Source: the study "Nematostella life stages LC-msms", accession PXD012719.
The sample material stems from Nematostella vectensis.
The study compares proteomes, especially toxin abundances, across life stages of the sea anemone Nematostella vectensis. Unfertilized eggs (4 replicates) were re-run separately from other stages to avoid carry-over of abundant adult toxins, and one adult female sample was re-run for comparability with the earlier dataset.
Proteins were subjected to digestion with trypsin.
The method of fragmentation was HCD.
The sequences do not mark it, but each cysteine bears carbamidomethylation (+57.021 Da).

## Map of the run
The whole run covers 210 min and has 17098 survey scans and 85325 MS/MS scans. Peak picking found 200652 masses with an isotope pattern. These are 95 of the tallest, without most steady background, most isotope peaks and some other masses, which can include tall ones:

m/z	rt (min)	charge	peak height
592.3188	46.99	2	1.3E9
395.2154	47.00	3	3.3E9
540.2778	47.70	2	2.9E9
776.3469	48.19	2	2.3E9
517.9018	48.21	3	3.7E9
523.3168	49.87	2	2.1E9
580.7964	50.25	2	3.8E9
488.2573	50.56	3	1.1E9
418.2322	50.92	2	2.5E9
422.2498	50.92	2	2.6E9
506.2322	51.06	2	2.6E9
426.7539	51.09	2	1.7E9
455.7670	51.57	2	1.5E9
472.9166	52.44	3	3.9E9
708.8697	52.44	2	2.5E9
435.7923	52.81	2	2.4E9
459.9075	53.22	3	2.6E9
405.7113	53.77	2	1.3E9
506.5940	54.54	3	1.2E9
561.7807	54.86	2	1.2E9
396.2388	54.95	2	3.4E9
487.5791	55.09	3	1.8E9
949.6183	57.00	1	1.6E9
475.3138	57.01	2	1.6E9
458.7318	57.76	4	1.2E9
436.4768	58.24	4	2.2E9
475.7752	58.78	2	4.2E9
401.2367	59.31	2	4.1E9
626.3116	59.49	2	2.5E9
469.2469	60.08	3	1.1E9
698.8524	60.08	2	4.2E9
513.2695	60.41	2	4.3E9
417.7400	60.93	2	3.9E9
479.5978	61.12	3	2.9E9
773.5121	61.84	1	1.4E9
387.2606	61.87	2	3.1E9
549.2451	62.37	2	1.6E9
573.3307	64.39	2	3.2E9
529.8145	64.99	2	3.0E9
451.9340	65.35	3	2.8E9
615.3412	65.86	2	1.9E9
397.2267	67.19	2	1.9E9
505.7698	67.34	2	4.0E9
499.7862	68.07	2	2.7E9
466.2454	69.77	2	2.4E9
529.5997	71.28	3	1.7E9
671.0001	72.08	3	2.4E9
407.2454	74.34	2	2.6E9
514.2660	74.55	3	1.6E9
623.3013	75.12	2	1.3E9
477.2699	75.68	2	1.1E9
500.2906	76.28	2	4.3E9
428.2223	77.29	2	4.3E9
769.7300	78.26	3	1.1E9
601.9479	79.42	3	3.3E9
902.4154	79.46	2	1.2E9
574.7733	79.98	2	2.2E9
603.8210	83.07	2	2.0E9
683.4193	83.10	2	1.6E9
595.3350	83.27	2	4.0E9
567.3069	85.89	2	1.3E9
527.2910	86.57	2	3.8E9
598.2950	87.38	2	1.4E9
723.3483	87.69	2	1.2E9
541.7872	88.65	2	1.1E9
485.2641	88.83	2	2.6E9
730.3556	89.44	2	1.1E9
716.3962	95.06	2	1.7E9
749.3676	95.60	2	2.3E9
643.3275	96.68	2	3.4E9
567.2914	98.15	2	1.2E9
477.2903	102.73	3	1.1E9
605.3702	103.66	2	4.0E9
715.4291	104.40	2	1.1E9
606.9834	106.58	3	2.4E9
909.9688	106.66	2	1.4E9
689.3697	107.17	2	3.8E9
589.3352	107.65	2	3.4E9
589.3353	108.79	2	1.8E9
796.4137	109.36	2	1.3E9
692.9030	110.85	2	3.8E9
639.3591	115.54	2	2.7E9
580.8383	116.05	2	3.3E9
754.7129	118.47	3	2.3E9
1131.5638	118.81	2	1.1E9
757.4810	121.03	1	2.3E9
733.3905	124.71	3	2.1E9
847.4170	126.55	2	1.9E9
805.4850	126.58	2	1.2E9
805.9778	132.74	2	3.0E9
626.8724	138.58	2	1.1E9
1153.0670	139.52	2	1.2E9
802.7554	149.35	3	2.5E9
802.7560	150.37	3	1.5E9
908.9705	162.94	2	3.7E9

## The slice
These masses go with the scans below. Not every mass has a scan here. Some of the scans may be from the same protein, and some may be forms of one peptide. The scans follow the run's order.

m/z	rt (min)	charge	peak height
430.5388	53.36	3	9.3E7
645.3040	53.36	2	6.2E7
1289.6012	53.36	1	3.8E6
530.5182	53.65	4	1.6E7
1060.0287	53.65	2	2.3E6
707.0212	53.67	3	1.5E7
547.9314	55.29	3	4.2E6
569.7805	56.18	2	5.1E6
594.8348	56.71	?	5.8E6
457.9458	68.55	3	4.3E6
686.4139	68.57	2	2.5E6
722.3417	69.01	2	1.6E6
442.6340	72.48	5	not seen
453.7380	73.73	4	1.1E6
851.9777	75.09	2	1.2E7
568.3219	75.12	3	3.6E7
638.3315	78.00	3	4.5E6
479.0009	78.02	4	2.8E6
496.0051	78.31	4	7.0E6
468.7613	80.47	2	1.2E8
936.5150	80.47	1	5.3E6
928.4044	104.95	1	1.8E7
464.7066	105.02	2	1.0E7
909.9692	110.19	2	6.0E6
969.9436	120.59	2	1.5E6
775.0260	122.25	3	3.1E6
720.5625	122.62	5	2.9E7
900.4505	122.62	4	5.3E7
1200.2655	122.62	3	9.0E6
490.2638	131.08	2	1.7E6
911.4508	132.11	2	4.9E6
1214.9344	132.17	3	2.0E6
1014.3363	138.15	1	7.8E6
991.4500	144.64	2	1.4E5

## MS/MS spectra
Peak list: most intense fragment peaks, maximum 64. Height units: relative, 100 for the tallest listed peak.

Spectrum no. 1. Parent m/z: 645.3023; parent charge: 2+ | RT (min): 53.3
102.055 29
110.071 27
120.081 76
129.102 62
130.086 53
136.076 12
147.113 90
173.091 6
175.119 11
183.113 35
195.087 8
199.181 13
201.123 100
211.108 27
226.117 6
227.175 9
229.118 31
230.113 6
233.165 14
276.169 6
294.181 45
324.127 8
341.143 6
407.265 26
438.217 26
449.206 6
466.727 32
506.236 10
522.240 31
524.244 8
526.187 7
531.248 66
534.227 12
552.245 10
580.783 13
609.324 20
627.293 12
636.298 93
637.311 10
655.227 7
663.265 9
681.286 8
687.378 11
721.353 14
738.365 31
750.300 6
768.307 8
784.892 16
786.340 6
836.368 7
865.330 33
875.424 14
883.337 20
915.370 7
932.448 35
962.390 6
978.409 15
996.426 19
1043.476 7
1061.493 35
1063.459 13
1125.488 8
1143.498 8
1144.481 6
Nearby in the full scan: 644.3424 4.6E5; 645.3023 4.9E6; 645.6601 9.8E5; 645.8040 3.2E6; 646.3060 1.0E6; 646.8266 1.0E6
Assignments: a2 (201.12), prec-H2O^2+ (636.30), y1 (147.11), F immonium (120.08), y9^2+ (531.25), y1-H2O (129.10), y1-NH3 (130.09), y2 (294.18), y9 (1061.49), y8 (932.45), b8-H2O (865.33), y8^2+ (466.73), b2 (229.12), y9-H2O^2+ (522.24), y6 (738.37), a1 (102.06), H immonium (110.07), b2-H2O (211.11), y3 (407.27), y7^2+ (438.22), b8 (883.34), y5 (609.32), b9 (996.43), b9-H2O (978.41), y7 (875.42), y10^2+ (580.78), b5-H2O (534.23), b5 (552.25), b10 (1143.50), b10-H2O (1125.49), a5 (524.24), b6 (681.29), internal-GH (195.09), internal-EGH (324.13), y9-H2O (1043.48), b7-H2O (750.30), b6^2+ (341.14), y2-H2O (276.17)
Match: EVEGHESDLFK, probability 99%

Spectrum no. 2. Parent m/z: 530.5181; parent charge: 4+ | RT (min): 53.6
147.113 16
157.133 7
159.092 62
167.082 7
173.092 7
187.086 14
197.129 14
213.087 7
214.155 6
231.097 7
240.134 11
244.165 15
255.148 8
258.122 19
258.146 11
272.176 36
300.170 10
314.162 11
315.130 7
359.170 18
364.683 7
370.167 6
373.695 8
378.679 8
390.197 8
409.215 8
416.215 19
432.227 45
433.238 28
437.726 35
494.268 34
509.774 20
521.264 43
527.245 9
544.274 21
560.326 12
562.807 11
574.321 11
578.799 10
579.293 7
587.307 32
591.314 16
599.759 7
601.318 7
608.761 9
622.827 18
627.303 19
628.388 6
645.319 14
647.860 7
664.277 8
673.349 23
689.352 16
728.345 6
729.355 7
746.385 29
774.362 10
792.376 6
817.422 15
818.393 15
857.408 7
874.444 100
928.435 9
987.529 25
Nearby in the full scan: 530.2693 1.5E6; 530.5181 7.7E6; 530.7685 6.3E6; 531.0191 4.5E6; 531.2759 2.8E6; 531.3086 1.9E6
Assignments: y9 (874.44), W immonium (159.09), y4 (432.23), internal-WI-CO (272.18), y9^2+ (437.73), y10^2+ (494.27), y11^2+ (587.31), y7 (746.39), y10 (987.53), y13^2+ (673.35), b5 (544.27), b6-H2O (627.30), b4 (416.22), internal-AW (258.12), internal-TAW (359.17), y12^2+ (622.83), y1 (147.11), y8 (817.42), b6 (645.32), y5 (560.33), b2-H2O (240.13), b2 (258.15), b6-H2O^2+ (314.16), internal-WI (300.17), b7 (774.36), y11-NH3^2+ (578.80), b9-H2O (928.44), b5-NH3 (527.25), b7-H2O^2+ (378.68), y8^2+ (409.22), y7^2+ (373.70), internal-TE (231.10), internal-TE-H2O (213.09), internal-GAGE (315.13), y7-NH3 (729.36), b3^2+ (173.09)
Match: KESAQTETAWIGAGEKPGMK, probability 99%

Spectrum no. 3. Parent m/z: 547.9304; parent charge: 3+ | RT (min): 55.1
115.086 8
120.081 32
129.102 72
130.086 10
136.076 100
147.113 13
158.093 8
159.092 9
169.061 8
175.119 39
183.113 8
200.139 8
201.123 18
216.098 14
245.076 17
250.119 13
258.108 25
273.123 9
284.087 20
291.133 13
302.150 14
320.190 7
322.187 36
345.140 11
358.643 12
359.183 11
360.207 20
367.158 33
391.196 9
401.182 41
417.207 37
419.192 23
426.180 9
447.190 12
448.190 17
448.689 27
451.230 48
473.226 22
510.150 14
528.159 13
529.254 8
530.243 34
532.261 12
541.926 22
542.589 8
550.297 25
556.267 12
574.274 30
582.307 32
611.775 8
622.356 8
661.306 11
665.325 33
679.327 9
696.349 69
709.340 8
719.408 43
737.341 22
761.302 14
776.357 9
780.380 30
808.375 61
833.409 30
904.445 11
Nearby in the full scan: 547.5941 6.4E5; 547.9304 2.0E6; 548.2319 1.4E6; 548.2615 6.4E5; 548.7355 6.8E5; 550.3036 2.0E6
Assignments: Y immonium (136.08), y5 (696.35), b7 (808.38), y1 (175.12), y6^2+ (417.21), b9^2+ (530.24), y4 (582.31), b5 (574.27), a7 (780.38), y6 (833.41), prec-NH3^3+ (541.93), b4 (473.23), b6 (737.34), b5-H2O (556.27), y7 (904.45), y5-NH3 (679.33), internal-NYL (391.20), y1-NH3 (158.09), a6 (709.34), b10^2+ (611.78)
Match: RNAMTYAHNYLMR at M+1, probability 99%

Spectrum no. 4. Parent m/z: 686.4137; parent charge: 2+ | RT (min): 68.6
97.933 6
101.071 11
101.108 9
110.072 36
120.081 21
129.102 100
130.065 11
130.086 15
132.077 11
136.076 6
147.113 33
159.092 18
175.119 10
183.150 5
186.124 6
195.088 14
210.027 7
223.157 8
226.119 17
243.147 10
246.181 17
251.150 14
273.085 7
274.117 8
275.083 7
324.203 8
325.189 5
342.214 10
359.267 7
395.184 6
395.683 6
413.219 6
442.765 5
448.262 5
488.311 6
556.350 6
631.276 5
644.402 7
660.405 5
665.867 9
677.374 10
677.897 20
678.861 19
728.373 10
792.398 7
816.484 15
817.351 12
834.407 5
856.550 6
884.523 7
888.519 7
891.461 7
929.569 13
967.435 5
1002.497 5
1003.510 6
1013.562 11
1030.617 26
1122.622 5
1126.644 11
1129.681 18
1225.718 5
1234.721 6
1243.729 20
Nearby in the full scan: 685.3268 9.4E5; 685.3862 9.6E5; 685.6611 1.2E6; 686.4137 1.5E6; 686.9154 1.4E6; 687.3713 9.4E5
Assignments: y1-H2O (129.10), y1 (147.11), y9 (1030.62), prec-NH3^2+ (677.90), y11 (1243.73), y10 (1129.68), b2-NH3 (226.12), y2 (246.18), y1-NH3 (130.09), y7 (816.48), y8 (929.57), b9 (1013.56), b10 (1126.64), b2 (243.15), b3 (342.21), a1 (101.11), b3-H2O (324.20), y3 (359.27), b8 (884.52), b5 (556.35), y4 (488.31), b3-NH3 (325.19), b8^2+ (442.77), b11 (1225.72)
Match: KNVTLTNIELVK, probability 99%

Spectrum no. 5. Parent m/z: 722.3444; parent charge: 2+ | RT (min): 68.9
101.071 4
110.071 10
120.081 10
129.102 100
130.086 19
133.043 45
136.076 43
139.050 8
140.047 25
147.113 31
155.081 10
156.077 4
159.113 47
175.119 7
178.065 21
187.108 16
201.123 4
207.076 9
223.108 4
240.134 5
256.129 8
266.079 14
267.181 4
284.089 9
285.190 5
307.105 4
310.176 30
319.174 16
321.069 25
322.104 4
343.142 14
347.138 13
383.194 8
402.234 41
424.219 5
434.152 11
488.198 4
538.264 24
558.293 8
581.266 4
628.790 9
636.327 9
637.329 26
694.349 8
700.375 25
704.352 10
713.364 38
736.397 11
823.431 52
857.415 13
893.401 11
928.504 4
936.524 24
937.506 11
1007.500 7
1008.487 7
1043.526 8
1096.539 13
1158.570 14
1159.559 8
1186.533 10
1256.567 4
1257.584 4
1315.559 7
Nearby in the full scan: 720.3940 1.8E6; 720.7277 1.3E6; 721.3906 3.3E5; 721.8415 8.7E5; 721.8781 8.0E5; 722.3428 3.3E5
Assignments: Y immonium (136.08), y3 (319.17), y7 (857.42), F immonium (120.08), y10 (1186.53), y6 (694.35), y1 (175.12), b2-H2O (240.13), y5 (581.27), b4 (488.20)
Match: KEDDVYIFDSGR, probability 90%

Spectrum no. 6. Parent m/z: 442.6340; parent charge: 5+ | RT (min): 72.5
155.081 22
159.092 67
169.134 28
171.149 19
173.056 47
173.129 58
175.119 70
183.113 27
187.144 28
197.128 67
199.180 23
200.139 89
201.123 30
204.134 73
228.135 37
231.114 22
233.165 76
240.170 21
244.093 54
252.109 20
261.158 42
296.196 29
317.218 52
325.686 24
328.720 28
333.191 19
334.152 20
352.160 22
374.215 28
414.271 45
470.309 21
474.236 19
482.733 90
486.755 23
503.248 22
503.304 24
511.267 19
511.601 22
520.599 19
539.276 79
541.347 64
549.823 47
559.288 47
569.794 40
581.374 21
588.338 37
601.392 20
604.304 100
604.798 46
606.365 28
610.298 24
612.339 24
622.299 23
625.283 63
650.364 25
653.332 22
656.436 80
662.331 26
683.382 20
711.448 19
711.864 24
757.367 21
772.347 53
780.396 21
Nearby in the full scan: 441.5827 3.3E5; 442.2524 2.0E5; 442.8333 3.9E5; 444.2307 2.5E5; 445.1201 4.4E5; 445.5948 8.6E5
Assignments: y2 (204.13), W immonium (159.09), y3 (317.22), y9^2+ (569.79), b11^2+ (662.33), y5 (650.36), y5^2+ (325.69), b12^2+ (711.86), y4 (503.30), b8^2+ (486.76), b11-H2O^2+ (653.33), b13^2+ (780.40), b13^3+ (520.60)
Match: TKKENEELVHDVHFWIGK, probability 90%

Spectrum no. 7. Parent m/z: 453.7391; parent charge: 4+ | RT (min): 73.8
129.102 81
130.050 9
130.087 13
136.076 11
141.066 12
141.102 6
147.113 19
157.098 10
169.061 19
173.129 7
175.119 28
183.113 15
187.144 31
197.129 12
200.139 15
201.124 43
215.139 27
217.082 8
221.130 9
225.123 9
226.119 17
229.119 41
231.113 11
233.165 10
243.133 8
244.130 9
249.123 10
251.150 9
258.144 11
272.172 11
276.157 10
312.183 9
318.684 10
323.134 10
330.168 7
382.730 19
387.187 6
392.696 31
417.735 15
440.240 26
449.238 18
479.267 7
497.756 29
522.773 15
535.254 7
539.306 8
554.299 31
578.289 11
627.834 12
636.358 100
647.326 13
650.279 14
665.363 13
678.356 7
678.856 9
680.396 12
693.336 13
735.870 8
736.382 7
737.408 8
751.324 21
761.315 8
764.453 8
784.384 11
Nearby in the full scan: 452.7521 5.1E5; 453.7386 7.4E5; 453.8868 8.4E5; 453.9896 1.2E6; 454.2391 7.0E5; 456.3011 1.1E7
Assignments: y5 (636.36), a2 (201.12), b2 (229.12), y9^2+ (554.30), y8^2+ (497.76), y1 (175.12), y3 (440.24), y6^2+ (382.73), prec-H2O^4+ (449.24), y10^2+ (627.83), y5^2+ (318.68), y11^2+ isotope (678.86), y6 (764.45), y12^2+ (735.87), y4 (539.31), y11^2+ (678.36), internal-LDT (330.17)
Match: VELDTFLDDKPVQHR, probability 99%

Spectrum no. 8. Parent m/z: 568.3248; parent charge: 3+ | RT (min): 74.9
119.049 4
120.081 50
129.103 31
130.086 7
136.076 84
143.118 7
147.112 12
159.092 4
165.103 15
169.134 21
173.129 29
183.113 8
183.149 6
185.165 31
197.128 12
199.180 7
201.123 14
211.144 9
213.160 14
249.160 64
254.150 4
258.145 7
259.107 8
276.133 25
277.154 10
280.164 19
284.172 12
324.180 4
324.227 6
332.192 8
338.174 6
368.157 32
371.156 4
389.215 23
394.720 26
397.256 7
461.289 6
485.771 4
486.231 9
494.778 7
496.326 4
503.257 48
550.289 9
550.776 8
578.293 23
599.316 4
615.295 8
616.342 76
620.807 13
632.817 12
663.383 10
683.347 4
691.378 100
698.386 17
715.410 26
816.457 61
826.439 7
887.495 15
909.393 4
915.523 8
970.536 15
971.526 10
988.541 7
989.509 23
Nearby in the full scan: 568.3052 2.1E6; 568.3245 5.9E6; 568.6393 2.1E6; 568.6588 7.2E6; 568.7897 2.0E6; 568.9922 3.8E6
Assignments: b6 (691.38), y6 (616.34), y8 (816.46), y5 (503.26), b3 (368.16), internal-VI-CO (185.17), y1-H2O (129.10), internal-VT-CO (173.13), y7 (715.41), b7^2+ (394.72), b5 (578.29), y4 (389.22), internal-PV-CO (169.13), y7-NH3 (698.39), b9-H2O (970.54), b8 (887.50), internal-VI (213.16), internal-VT (201.12), y1 (147.11), internal-PV (197.13), a6 (663.38), internal-PL (211.14), y5-NH3 (486.23), internal-VT-H2O (183.11), y3 (332.19), y9 (915.52), b9^2+ (494.78), y2-NH3 (258.15), b9 (988.54), y1-NH3 (130.09), internal-HPLL (461.29), internal-PLL (324.23), internal-PL-CO (183.15), y6-NH3 (599.32), b9-H2O^2+ (485.77)
Match: TEHPLLPVTVINGGQK, probability 90%

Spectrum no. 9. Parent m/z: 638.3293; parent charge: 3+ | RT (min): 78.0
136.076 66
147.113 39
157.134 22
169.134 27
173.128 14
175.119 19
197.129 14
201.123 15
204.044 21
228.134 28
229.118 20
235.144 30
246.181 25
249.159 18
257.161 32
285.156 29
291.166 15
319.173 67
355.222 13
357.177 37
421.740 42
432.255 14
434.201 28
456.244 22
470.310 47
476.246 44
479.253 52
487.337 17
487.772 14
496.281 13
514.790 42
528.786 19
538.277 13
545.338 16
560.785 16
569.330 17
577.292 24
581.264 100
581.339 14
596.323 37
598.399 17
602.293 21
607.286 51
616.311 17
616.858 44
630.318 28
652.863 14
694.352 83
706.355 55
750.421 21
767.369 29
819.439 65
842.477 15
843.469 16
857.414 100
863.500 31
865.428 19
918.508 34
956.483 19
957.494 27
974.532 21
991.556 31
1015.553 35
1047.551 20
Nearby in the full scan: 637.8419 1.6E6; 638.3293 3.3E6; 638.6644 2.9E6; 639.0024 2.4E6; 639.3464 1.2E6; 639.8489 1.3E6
Against scan 5, the neutral mass is about 469.29 Da heavier. The peaks in common include that scan's y1, y3, y5, y6 and y7. Shifted by that mass: scan 5's b4 to 957.49 (b8 here).
Assignments: y7 (857.41), y5 (581.26), y6 (694.35), y3 (319.17), Y immonium (136.08), b8^2+ (479.25), b4 (470.31), b7^2+ (421.74), y4 (434.20), b8 (957.49), b9^2+ (528.79), y8 (956.48), y1 (175.12), b5 (598.40), b7 (842.48), b6-H2O^2+ (355.22)
Match: RSLLKEDDVYIFDSGR, probability 99%

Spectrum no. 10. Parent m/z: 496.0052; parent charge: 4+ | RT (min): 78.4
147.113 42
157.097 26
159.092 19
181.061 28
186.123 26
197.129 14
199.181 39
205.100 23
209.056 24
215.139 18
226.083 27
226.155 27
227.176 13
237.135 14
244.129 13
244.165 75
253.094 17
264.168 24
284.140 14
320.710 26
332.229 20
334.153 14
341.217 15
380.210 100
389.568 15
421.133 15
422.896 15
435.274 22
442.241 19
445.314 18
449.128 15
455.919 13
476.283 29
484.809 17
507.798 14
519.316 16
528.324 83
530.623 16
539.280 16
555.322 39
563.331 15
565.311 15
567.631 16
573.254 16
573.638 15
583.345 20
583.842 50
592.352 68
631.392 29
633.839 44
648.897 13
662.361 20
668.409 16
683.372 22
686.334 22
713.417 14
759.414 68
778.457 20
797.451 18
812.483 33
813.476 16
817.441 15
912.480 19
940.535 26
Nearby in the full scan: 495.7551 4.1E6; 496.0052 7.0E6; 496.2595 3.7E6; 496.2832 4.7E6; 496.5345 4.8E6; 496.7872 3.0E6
Assignments: y10^2+ (633.84), y1 (147.11), y5 (631.39), b2-H2O (226.08), y11^2+ (683.37), y6 (778.46), y3 (332.23), W immonium (159.09), y4 (445.31), y9^2+ (565.31), y10^3+ (422.90), y8^2+ (507.80), y11^3+ (455.92)
Match: ENEELVHDVHFWIGKK at M+1, probability 99%

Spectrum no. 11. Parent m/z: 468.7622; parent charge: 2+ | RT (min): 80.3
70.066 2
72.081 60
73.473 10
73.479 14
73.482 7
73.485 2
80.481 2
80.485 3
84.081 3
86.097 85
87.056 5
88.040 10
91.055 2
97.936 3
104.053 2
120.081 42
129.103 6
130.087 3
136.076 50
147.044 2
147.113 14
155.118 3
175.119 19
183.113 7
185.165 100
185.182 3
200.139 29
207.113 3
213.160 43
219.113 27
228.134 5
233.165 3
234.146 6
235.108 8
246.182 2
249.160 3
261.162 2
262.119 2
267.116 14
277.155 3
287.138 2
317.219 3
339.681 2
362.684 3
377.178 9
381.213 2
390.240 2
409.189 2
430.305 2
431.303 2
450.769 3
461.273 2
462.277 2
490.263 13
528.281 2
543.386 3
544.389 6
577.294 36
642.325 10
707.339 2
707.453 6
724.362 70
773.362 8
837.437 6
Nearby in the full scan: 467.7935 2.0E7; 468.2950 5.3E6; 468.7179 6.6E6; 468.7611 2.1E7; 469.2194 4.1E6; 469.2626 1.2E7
Assignments: a2 (185.17), L/I immonium (86.10), y6 (724.36), V immonium (72.08), b2 (213.16), F immonium (120.08), y5 (577.29), y1 (175.12), y4 (490.26), D immonium (88.04), y3 (377.18), internal-FS (235.11), y6^2+ (362.68), internal-FS-CO (207.11), internal-LF-CO (233.17), internal-LFSL (461.27), internal-LF (261.16), y6-NH3 (707.34)
Match: VLFSLSDR, probability 99%

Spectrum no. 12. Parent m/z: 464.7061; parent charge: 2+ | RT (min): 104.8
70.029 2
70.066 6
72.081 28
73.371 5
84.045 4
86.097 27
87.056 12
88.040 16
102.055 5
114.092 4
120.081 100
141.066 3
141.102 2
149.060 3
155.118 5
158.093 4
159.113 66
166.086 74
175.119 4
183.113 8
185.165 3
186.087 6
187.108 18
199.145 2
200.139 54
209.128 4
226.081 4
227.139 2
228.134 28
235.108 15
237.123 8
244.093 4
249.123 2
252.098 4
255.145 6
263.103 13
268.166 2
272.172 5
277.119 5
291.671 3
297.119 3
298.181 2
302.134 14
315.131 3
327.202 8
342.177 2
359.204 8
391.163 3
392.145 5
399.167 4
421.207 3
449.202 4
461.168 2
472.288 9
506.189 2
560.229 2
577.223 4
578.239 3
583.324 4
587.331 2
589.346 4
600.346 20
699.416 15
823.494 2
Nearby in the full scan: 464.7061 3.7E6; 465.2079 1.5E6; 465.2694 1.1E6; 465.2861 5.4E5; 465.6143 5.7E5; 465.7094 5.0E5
Assignments: F immonium (120.08), y1 (166.09), a2 (159.11), V immonium (72.08), b2 (187.11), D immonium (88.04), internal-DF-CO (235.11), b3 (302.13), internal-DF (263.10), N immonium (87.06), y2 (237.12), internal-NA (186.09), E immonium (102.06), internal-FE (277.12), internal-DFE (392.15), internal-NA-CO (158.09), internal-EN-H2O (226.08), internal-EN (244.09), E-H2O immonium (84.05), b4 (449.20), internal-FEN (391.16), a4 (421.21), internal-ENA-H2O (297.12), b5 (578.24), internal-ENA (315.13), internal-FE-CO (249.12), internal-DFEN (506.19), b5-H2O (560.23)
Match: SVDFENAF, probability 99%

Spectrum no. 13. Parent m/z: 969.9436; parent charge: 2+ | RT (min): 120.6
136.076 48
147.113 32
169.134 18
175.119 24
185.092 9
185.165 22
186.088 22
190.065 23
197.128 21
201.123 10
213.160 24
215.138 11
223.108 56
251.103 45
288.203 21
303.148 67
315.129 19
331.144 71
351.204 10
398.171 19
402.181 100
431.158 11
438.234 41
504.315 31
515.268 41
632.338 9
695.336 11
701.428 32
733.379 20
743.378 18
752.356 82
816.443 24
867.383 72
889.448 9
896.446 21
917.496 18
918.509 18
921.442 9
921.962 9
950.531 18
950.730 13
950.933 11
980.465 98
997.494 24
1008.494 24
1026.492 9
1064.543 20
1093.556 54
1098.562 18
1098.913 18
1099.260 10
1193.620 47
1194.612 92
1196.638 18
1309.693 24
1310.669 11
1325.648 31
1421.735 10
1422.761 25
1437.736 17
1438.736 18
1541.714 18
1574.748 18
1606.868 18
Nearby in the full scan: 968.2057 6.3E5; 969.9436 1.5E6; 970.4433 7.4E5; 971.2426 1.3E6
Assignments: y10 (980.47), y8 (752.36), y9 (867.38), a2 (223.11), y11 (1093.56), Y immonium (136.08), b2 (251.10), y4 (438.23), y1 (147.11), y13 (1325.65), internal-GGA (186.09), internal-GGAE (315.13), b3 (398.17), y15 (1541.71), y7 (695.34), y3 (351.20)
Match: SYFSEMTLLDGGAESGFK, probability 99%

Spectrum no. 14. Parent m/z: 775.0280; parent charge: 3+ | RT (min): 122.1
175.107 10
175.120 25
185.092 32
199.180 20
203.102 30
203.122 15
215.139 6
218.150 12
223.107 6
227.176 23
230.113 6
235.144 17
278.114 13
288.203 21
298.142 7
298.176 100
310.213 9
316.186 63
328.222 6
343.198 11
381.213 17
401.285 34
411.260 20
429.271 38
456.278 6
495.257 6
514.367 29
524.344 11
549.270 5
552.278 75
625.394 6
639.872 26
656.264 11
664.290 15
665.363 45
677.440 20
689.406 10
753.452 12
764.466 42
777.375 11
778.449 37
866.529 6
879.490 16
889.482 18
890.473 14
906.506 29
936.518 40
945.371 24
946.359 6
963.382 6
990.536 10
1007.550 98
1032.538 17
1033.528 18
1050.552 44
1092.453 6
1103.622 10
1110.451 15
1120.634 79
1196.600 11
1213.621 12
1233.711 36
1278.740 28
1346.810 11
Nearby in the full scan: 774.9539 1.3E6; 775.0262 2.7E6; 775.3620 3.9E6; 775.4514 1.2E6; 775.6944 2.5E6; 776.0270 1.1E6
Assignments: y9 (1050.55), y6 (764.47), y8 (936.52), y3 (401.29), y4 (514.37), y1 (175.12), b8-H2O (945.37), y2 (288.20), y5 (677.44), y9-NH3 (1033.53), y9-H2O (1032.54), y7 (879.49), b9 (1110.45), y10 (1213.62), b5 (656.26), y10-NH3 (1196.60), b8 (963.38), b8-NH3 (946.36), b9-H2O (1092.45)
Match: WPEENYGSFYNGDSYIILR, probability 99%
Looks chimeric with: TTIILTQLIGNYAK (2+, m/z 774.95): b2 (203.10), y2 (218.15), b3 (316.19), y3 (381.21), b4 (429.27), y4 (495.26), y5 (552.28), y6 (665.36), y7 (778.45), y8 (906.51), y9 (1007.55), y10 (1120.63), y11 (1233.71), y12 (1346.81)

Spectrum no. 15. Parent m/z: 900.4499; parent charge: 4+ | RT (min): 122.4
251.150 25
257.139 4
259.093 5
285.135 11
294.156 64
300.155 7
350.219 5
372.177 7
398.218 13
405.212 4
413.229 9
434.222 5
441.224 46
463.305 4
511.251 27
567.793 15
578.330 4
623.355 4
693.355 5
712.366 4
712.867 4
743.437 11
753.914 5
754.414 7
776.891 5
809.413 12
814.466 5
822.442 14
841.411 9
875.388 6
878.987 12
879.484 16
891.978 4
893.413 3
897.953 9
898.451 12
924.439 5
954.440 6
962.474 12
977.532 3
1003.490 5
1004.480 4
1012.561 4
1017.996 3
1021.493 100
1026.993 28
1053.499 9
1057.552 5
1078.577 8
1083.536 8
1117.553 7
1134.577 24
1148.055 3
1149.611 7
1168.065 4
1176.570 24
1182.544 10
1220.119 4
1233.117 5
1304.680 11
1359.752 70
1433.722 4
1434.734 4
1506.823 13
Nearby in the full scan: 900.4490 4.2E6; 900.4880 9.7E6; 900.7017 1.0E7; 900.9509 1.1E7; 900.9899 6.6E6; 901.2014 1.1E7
Assignments: y9 (1021.49), b17^2+ (1026.99), y9^2+ (511.25), b2 (251.15), b20^2+ (1176.57), y10 (1134.58), y10^2+ (567.79), b16^2+ (962.47), y7 (809.41), b15^2+ isotope (898.45), y12 (1304.68), b10 (1182.54), b9 (1053.50), b14^2+ (841.41), b15^2+ (897.95), b18^2+ (1083.54), internal-IEE (372.18), y10-NH3 (1117.55), internal-LEG (300.16), b8 (954.44), y9-H2O (1003.49), internal-EE (259.09), y8 (924.44), b3 (350.22), b6 (693.36), b13^2+ (776.89), b21^2+ (1233.12), y13 isotope (1434.73), b5 (578.33), b12^2+ isotope (712.87), y13 (1433.72), b12^2+ (712.37), y5 (623.36), y7^2+ (405.21), b20-NH3^2+ (1168.07), b4 (463.31), y9-NH3 (1004.48), b17-H2O^2+ (1018.00), b19^2+ (1148.06)
Match: HIVLDDCTVEKIEELEELEGILPDGENSFKK, probability 99%

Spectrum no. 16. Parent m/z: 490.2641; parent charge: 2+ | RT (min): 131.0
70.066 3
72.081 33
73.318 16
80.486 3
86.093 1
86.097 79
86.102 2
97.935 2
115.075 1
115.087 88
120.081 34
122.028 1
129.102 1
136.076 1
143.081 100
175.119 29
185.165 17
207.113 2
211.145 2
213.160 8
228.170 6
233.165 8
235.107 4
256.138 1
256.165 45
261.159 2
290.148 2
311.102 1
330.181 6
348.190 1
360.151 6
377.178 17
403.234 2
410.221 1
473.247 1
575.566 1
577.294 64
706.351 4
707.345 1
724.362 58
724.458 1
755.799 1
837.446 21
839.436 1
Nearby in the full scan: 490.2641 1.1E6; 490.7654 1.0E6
Compared with scan 11, the neutral mass is about 43.00 Da heavier. The peaks in common include that scan's y1, y3, y5 and y6. Shifted by that mass: that scan's b2 to 256.17.
Assignments: b1 (143.08), a1 (115.09), L/I immonium (86.10), y5 (577.29), y6 (724.36), b2 (256.17), F immonium (120.08), V immonium (72.08), y1 (175.12), y7 (837.45), y3 (377.18), internal-LF-CO (233.17), a2 (228.17), y3-NH3 (360.15), internal-LFS-H2O (330.18), internal-FS (235.11), y6-H2O (706.35), internal-FS-CO (207.11), y2 (290.15), internal-LF (261.16), b3 (403.23), internal-LFS (348.19), y7-H2O^2+ (410.22)
Match: [+43.0058]-VLFSLSDR, probability 85%

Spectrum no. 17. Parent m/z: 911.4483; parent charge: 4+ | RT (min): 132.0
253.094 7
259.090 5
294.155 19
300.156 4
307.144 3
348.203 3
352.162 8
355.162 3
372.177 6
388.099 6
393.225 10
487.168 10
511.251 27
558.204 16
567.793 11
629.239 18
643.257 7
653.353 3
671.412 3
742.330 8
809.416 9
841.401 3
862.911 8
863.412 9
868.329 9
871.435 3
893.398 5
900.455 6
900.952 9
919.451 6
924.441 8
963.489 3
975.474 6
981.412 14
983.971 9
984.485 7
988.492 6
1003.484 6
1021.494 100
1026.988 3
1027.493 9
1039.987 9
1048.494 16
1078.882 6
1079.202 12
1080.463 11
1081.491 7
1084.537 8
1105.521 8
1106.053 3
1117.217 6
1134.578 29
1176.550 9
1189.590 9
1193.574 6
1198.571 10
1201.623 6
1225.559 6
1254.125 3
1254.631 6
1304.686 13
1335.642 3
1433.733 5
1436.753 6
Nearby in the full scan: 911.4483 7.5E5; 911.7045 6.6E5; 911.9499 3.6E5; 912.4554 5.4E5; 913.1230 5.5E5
Assignments: y9 (1021.49), y10 (1134.58), y9^2+ (511.25), y12 (1304.69), y10^2+ (567.79), b20^2+ (1198.57), b17-H2O^2+ (1039.99), y7 (809.42), b14^2+ (863.41), b18^2+ (1105.52), y8 (924.44), internal-IEE (372.18), y9-H2O (1003.48), y13 (1433.73), internal-EE (259.09), internal-LEG (300.16)
Match: HIVLDDCTVE[+43.9898]KIEELEELEGILPDGENSFKK, probability 10%; or HIVLDDCTVEKIE[+43.9898]ELEELEGILPDGENSFKK, probability 5%; or HIVLDDCTVEKIEE[+43.9898]LEELEGILPDGENSFKK, probability 5%; or HIVLDDCTVEKIEELE[+43.9898]ELEGILPDGENSFKK, probability 5%

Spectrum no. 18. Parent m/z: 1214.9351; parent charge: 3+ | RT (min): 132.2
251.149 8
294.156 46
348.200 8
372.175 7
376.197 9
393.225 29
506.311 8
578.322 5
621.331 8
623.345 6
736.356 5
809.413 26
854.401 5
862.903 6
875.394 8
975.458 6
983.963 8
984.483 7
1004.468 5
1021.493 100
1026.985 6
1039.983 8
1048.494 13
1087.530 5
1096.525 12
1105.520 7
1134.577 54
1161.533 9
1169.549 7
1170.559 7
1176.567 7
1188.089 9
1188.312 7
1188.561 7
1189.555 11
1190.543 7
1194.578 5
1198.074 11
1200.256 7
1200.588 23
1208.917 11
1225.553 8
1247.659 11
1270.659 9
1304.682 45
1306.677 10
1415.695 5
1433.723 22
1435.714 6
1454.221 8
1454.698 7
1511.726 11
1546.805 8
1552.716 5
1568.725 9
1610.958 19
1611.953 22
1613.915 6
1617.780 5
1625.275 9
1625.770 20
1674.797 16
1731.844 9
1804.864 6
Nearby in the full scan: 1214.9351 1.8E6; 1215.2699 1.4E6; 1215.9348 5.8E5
Assignments: y9 (1021.49), y10 (1134.58), y12 (1304.68), y7 (809.41), y13 (1433.72), b18-H2O^2+ (1096.53), y11 (1247.66), b20-H2O^2+ (1189.56), prec-H2O^3+ (1208.92), b19-NH3^2+ (1161.53), y14 (1546.81), b17-H2O^2+ (1039.98), b2 (251.15), internal-IEE (372.18), b18^2+ (1105.52), b16-H2O^2+ (975.46), y5 (623.35), y9-NH3 (1004.47), b14-H2O^2+ (854.40), b5 (578.32)
Match: HIVLDDCTVE[+43.9898]KIEELEELEGILPDGENSFKK, probability 10%; or HIVLDDCTVEKIEE[+43.9898]LEELEGILPDGENSFKK, probability 10%; or HIVLDDCTVEKIE[+43.9898]ELEELEGILPDGENSFKK, probability 10%

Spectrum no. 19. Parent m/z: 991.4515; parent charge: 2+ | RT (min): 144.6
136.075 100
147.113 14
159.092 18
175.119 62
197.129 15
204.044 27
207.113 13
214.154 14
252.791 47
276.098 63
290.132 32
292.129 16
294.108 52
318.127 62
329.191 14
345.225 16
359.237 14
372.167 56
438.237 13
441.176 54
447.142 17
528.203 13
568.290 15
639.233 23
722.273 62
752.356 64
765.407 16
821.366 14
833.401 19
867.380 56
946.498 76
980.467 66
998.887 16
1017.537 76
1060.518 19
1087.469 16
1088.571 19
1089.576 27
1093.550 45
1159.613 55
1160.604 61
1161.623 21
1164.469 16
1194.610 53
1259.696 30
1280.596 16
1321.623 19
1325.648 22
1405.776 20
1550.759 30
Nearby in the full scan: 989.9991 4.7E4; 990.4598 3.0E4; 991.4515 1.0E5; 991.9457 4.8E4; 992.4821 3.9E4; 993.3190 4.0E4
Against scan 13, the neutral mass is about 43.02 Da heavier. The peaks in common include scan 13's y1, y4, y8, y9, y10, y11 and y13. Moved by the same mass: scan 13's b3 to 441.18.
Assignments: Y immonium (136.08), y10 (980.47), y8 (752.36), b2-H2O (276.10), y9 (867.38), b3 (441.18), y12 (1194.61), b2 (294.11), y11 (1093.55), b5-H2O (639.23), y13 (1325.65), internal-SGF (292.13), y1 (147.11), y4 (438.24), b4 (528.20)
Match: [+43.0058]-SYFSEMTLLDGGAESGFK, probability 90%

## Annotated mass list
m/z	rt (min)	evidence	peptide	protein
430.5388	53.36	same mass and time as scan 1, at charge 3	EVEGHESDLFK	Gelsolin-like domain-containing protein (A7S7K4)
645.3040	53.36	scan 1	EVEGHESDLFK	Gelsolin-like domain-containing protein (A7S7K4)
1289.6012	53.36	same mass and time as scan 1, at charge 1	EVEGHESDLFK	Gelsolin-like domain-containing protein (A7S7K4)
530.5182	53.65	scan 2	KESAQTETAWIGAGEKPGMK	Gelsolin-like domain-containing protein (A7S7K4)
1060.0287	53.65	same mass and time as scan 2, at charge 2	KESAQTETAWIGAGEKPGMK	Gelsolin-like domain-containing protein (A7S7K4)
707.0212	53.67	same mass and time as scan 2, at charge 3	KESAQTETAWIGAGEKPGMK	Gelsolin-like domain-containing protein (A7S7K4)
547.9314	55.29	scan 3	RNAMTYAHNYLMR at M+1	Gelsolin-like domain-containing protein (A7S7K4)
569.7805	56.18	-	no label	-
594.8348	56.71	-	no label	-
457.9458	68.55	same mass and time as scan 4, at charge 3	KNVTLTNIELVK	Gelsolin-like domain-containing protein (A7S7K4)
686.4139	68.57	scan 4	KNVTLTNIELVK	Gelsolin-like domain-containing protein (A7S7K4)
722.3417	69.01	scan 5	KEDDVYIFDSGR	Gelsolin-like domain-containing protein (A7S7K4)
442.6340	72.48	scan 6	TKKENEELVHDVHFWIGK	Gelsolin-like domain-containing protein (A7S7K4)
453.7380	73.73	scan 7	VELDTFLDDKPVQHR	Gelsolin-like domain-containing protein (A7S7K4)
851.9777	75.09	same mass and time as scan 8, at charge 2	TEHPLLPVTVINGGQK	Gelsolin-like domain-containing protein (A7S7K4)
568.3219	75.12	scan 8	TEHPLLPVTVINGGQK	Gelsolin-like domain-containing protein (A7S7K4)
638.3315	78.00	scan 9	RSLLKEDDVYIFDSGR	Gelsolin-like domain-containing protein (A7S7K4)
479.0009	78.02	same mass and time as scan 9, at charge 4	RSLLKEDDVYIFDSGR	Gelsolin-like domain-containing protein (A7S7K4)
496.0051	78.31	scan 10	ENEELVHDVHFWIGKK at M+1	Gelsolin-like domain-containing protein (A7S7K4)
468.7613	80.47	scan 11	VLFSLSDR	Gelsolin-like domain-containing protein (A7S7K4)
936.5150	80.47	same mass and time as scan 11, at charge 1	VLFSLSDR	Gelsolin-like domain-containing protein (A7S7K4)
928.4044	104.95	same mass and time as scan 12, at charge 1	SVDFENAF	Gelsolin-like domain-containing protein (A7S7K4)
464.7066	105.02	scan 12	SVDFENAF	Gelsolin-like domain-containing protein (A7S7K4)
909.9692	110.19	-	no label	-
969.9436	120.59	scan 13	SYFSEMTLLDGGAESGFK	Gelsolin-like domain-containing protein (A7S7K4)
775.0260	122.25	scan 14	WPEENYGSFYNGDSYIILR	Gelsolin-like domain-containing protein (A7S7K4)
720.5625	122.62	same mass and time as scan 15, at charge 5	HIVLDDCTVEKIEELEELEGILPDGENSFKK	Gelsolin-like domain-containing protein (A7S7K4)
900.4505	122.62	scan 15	HIVLDDCTVEKIEELEELEGILPDGENSFKK	Gelsolin-like domain-containing protein (A7S7K4)
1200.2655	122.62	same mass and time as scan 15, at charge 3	HIVLDDCTVEKIEELEELEGILPDGENSFKK	Gelsolin-like domain-containing protein (A7S7K4)
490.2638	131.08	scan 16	[+43.0058]-VLFSLSDR	Gelsolin-like domain-containing protein (A7S7K4)
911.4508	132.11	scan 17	HIVLDDCTVE[+43.9898]KIEELEELEGILPDGENSFKK (only a guess)	Gelsolin-like domain-containing protein (A7S7K4), if the peptide is right
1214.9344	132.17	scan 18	HIVLDDCTVE[+43.9898]KIEELEELEGILPDGENSFKK (only a guess)	Gelsolin-like domain-containing protein (A7S7K4), if the peptide is right
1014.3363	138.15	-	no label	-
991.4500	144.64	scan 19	[+43.0058]-SYFSEMTLLDGGAESGFK	Gelsolin-like domain-containing protein (A7S7K4)

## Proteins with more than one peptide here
- Scans 1, 2, 3, 4, 5, 6, 7, 8, 9, 10, 11, 12, 13, 14, 15, 16 and 19: 15 peptides of Gelsolin-like domain-containing protein (NEMVEDRAFT_v1g243391, A7S7K4). These scans cover residues 30-49, 61-98, 112-155, 174-185, 235-265, 275-282, 299-314 and 330-366 of its 366 residues. Scans 17 and 18 may belong here too.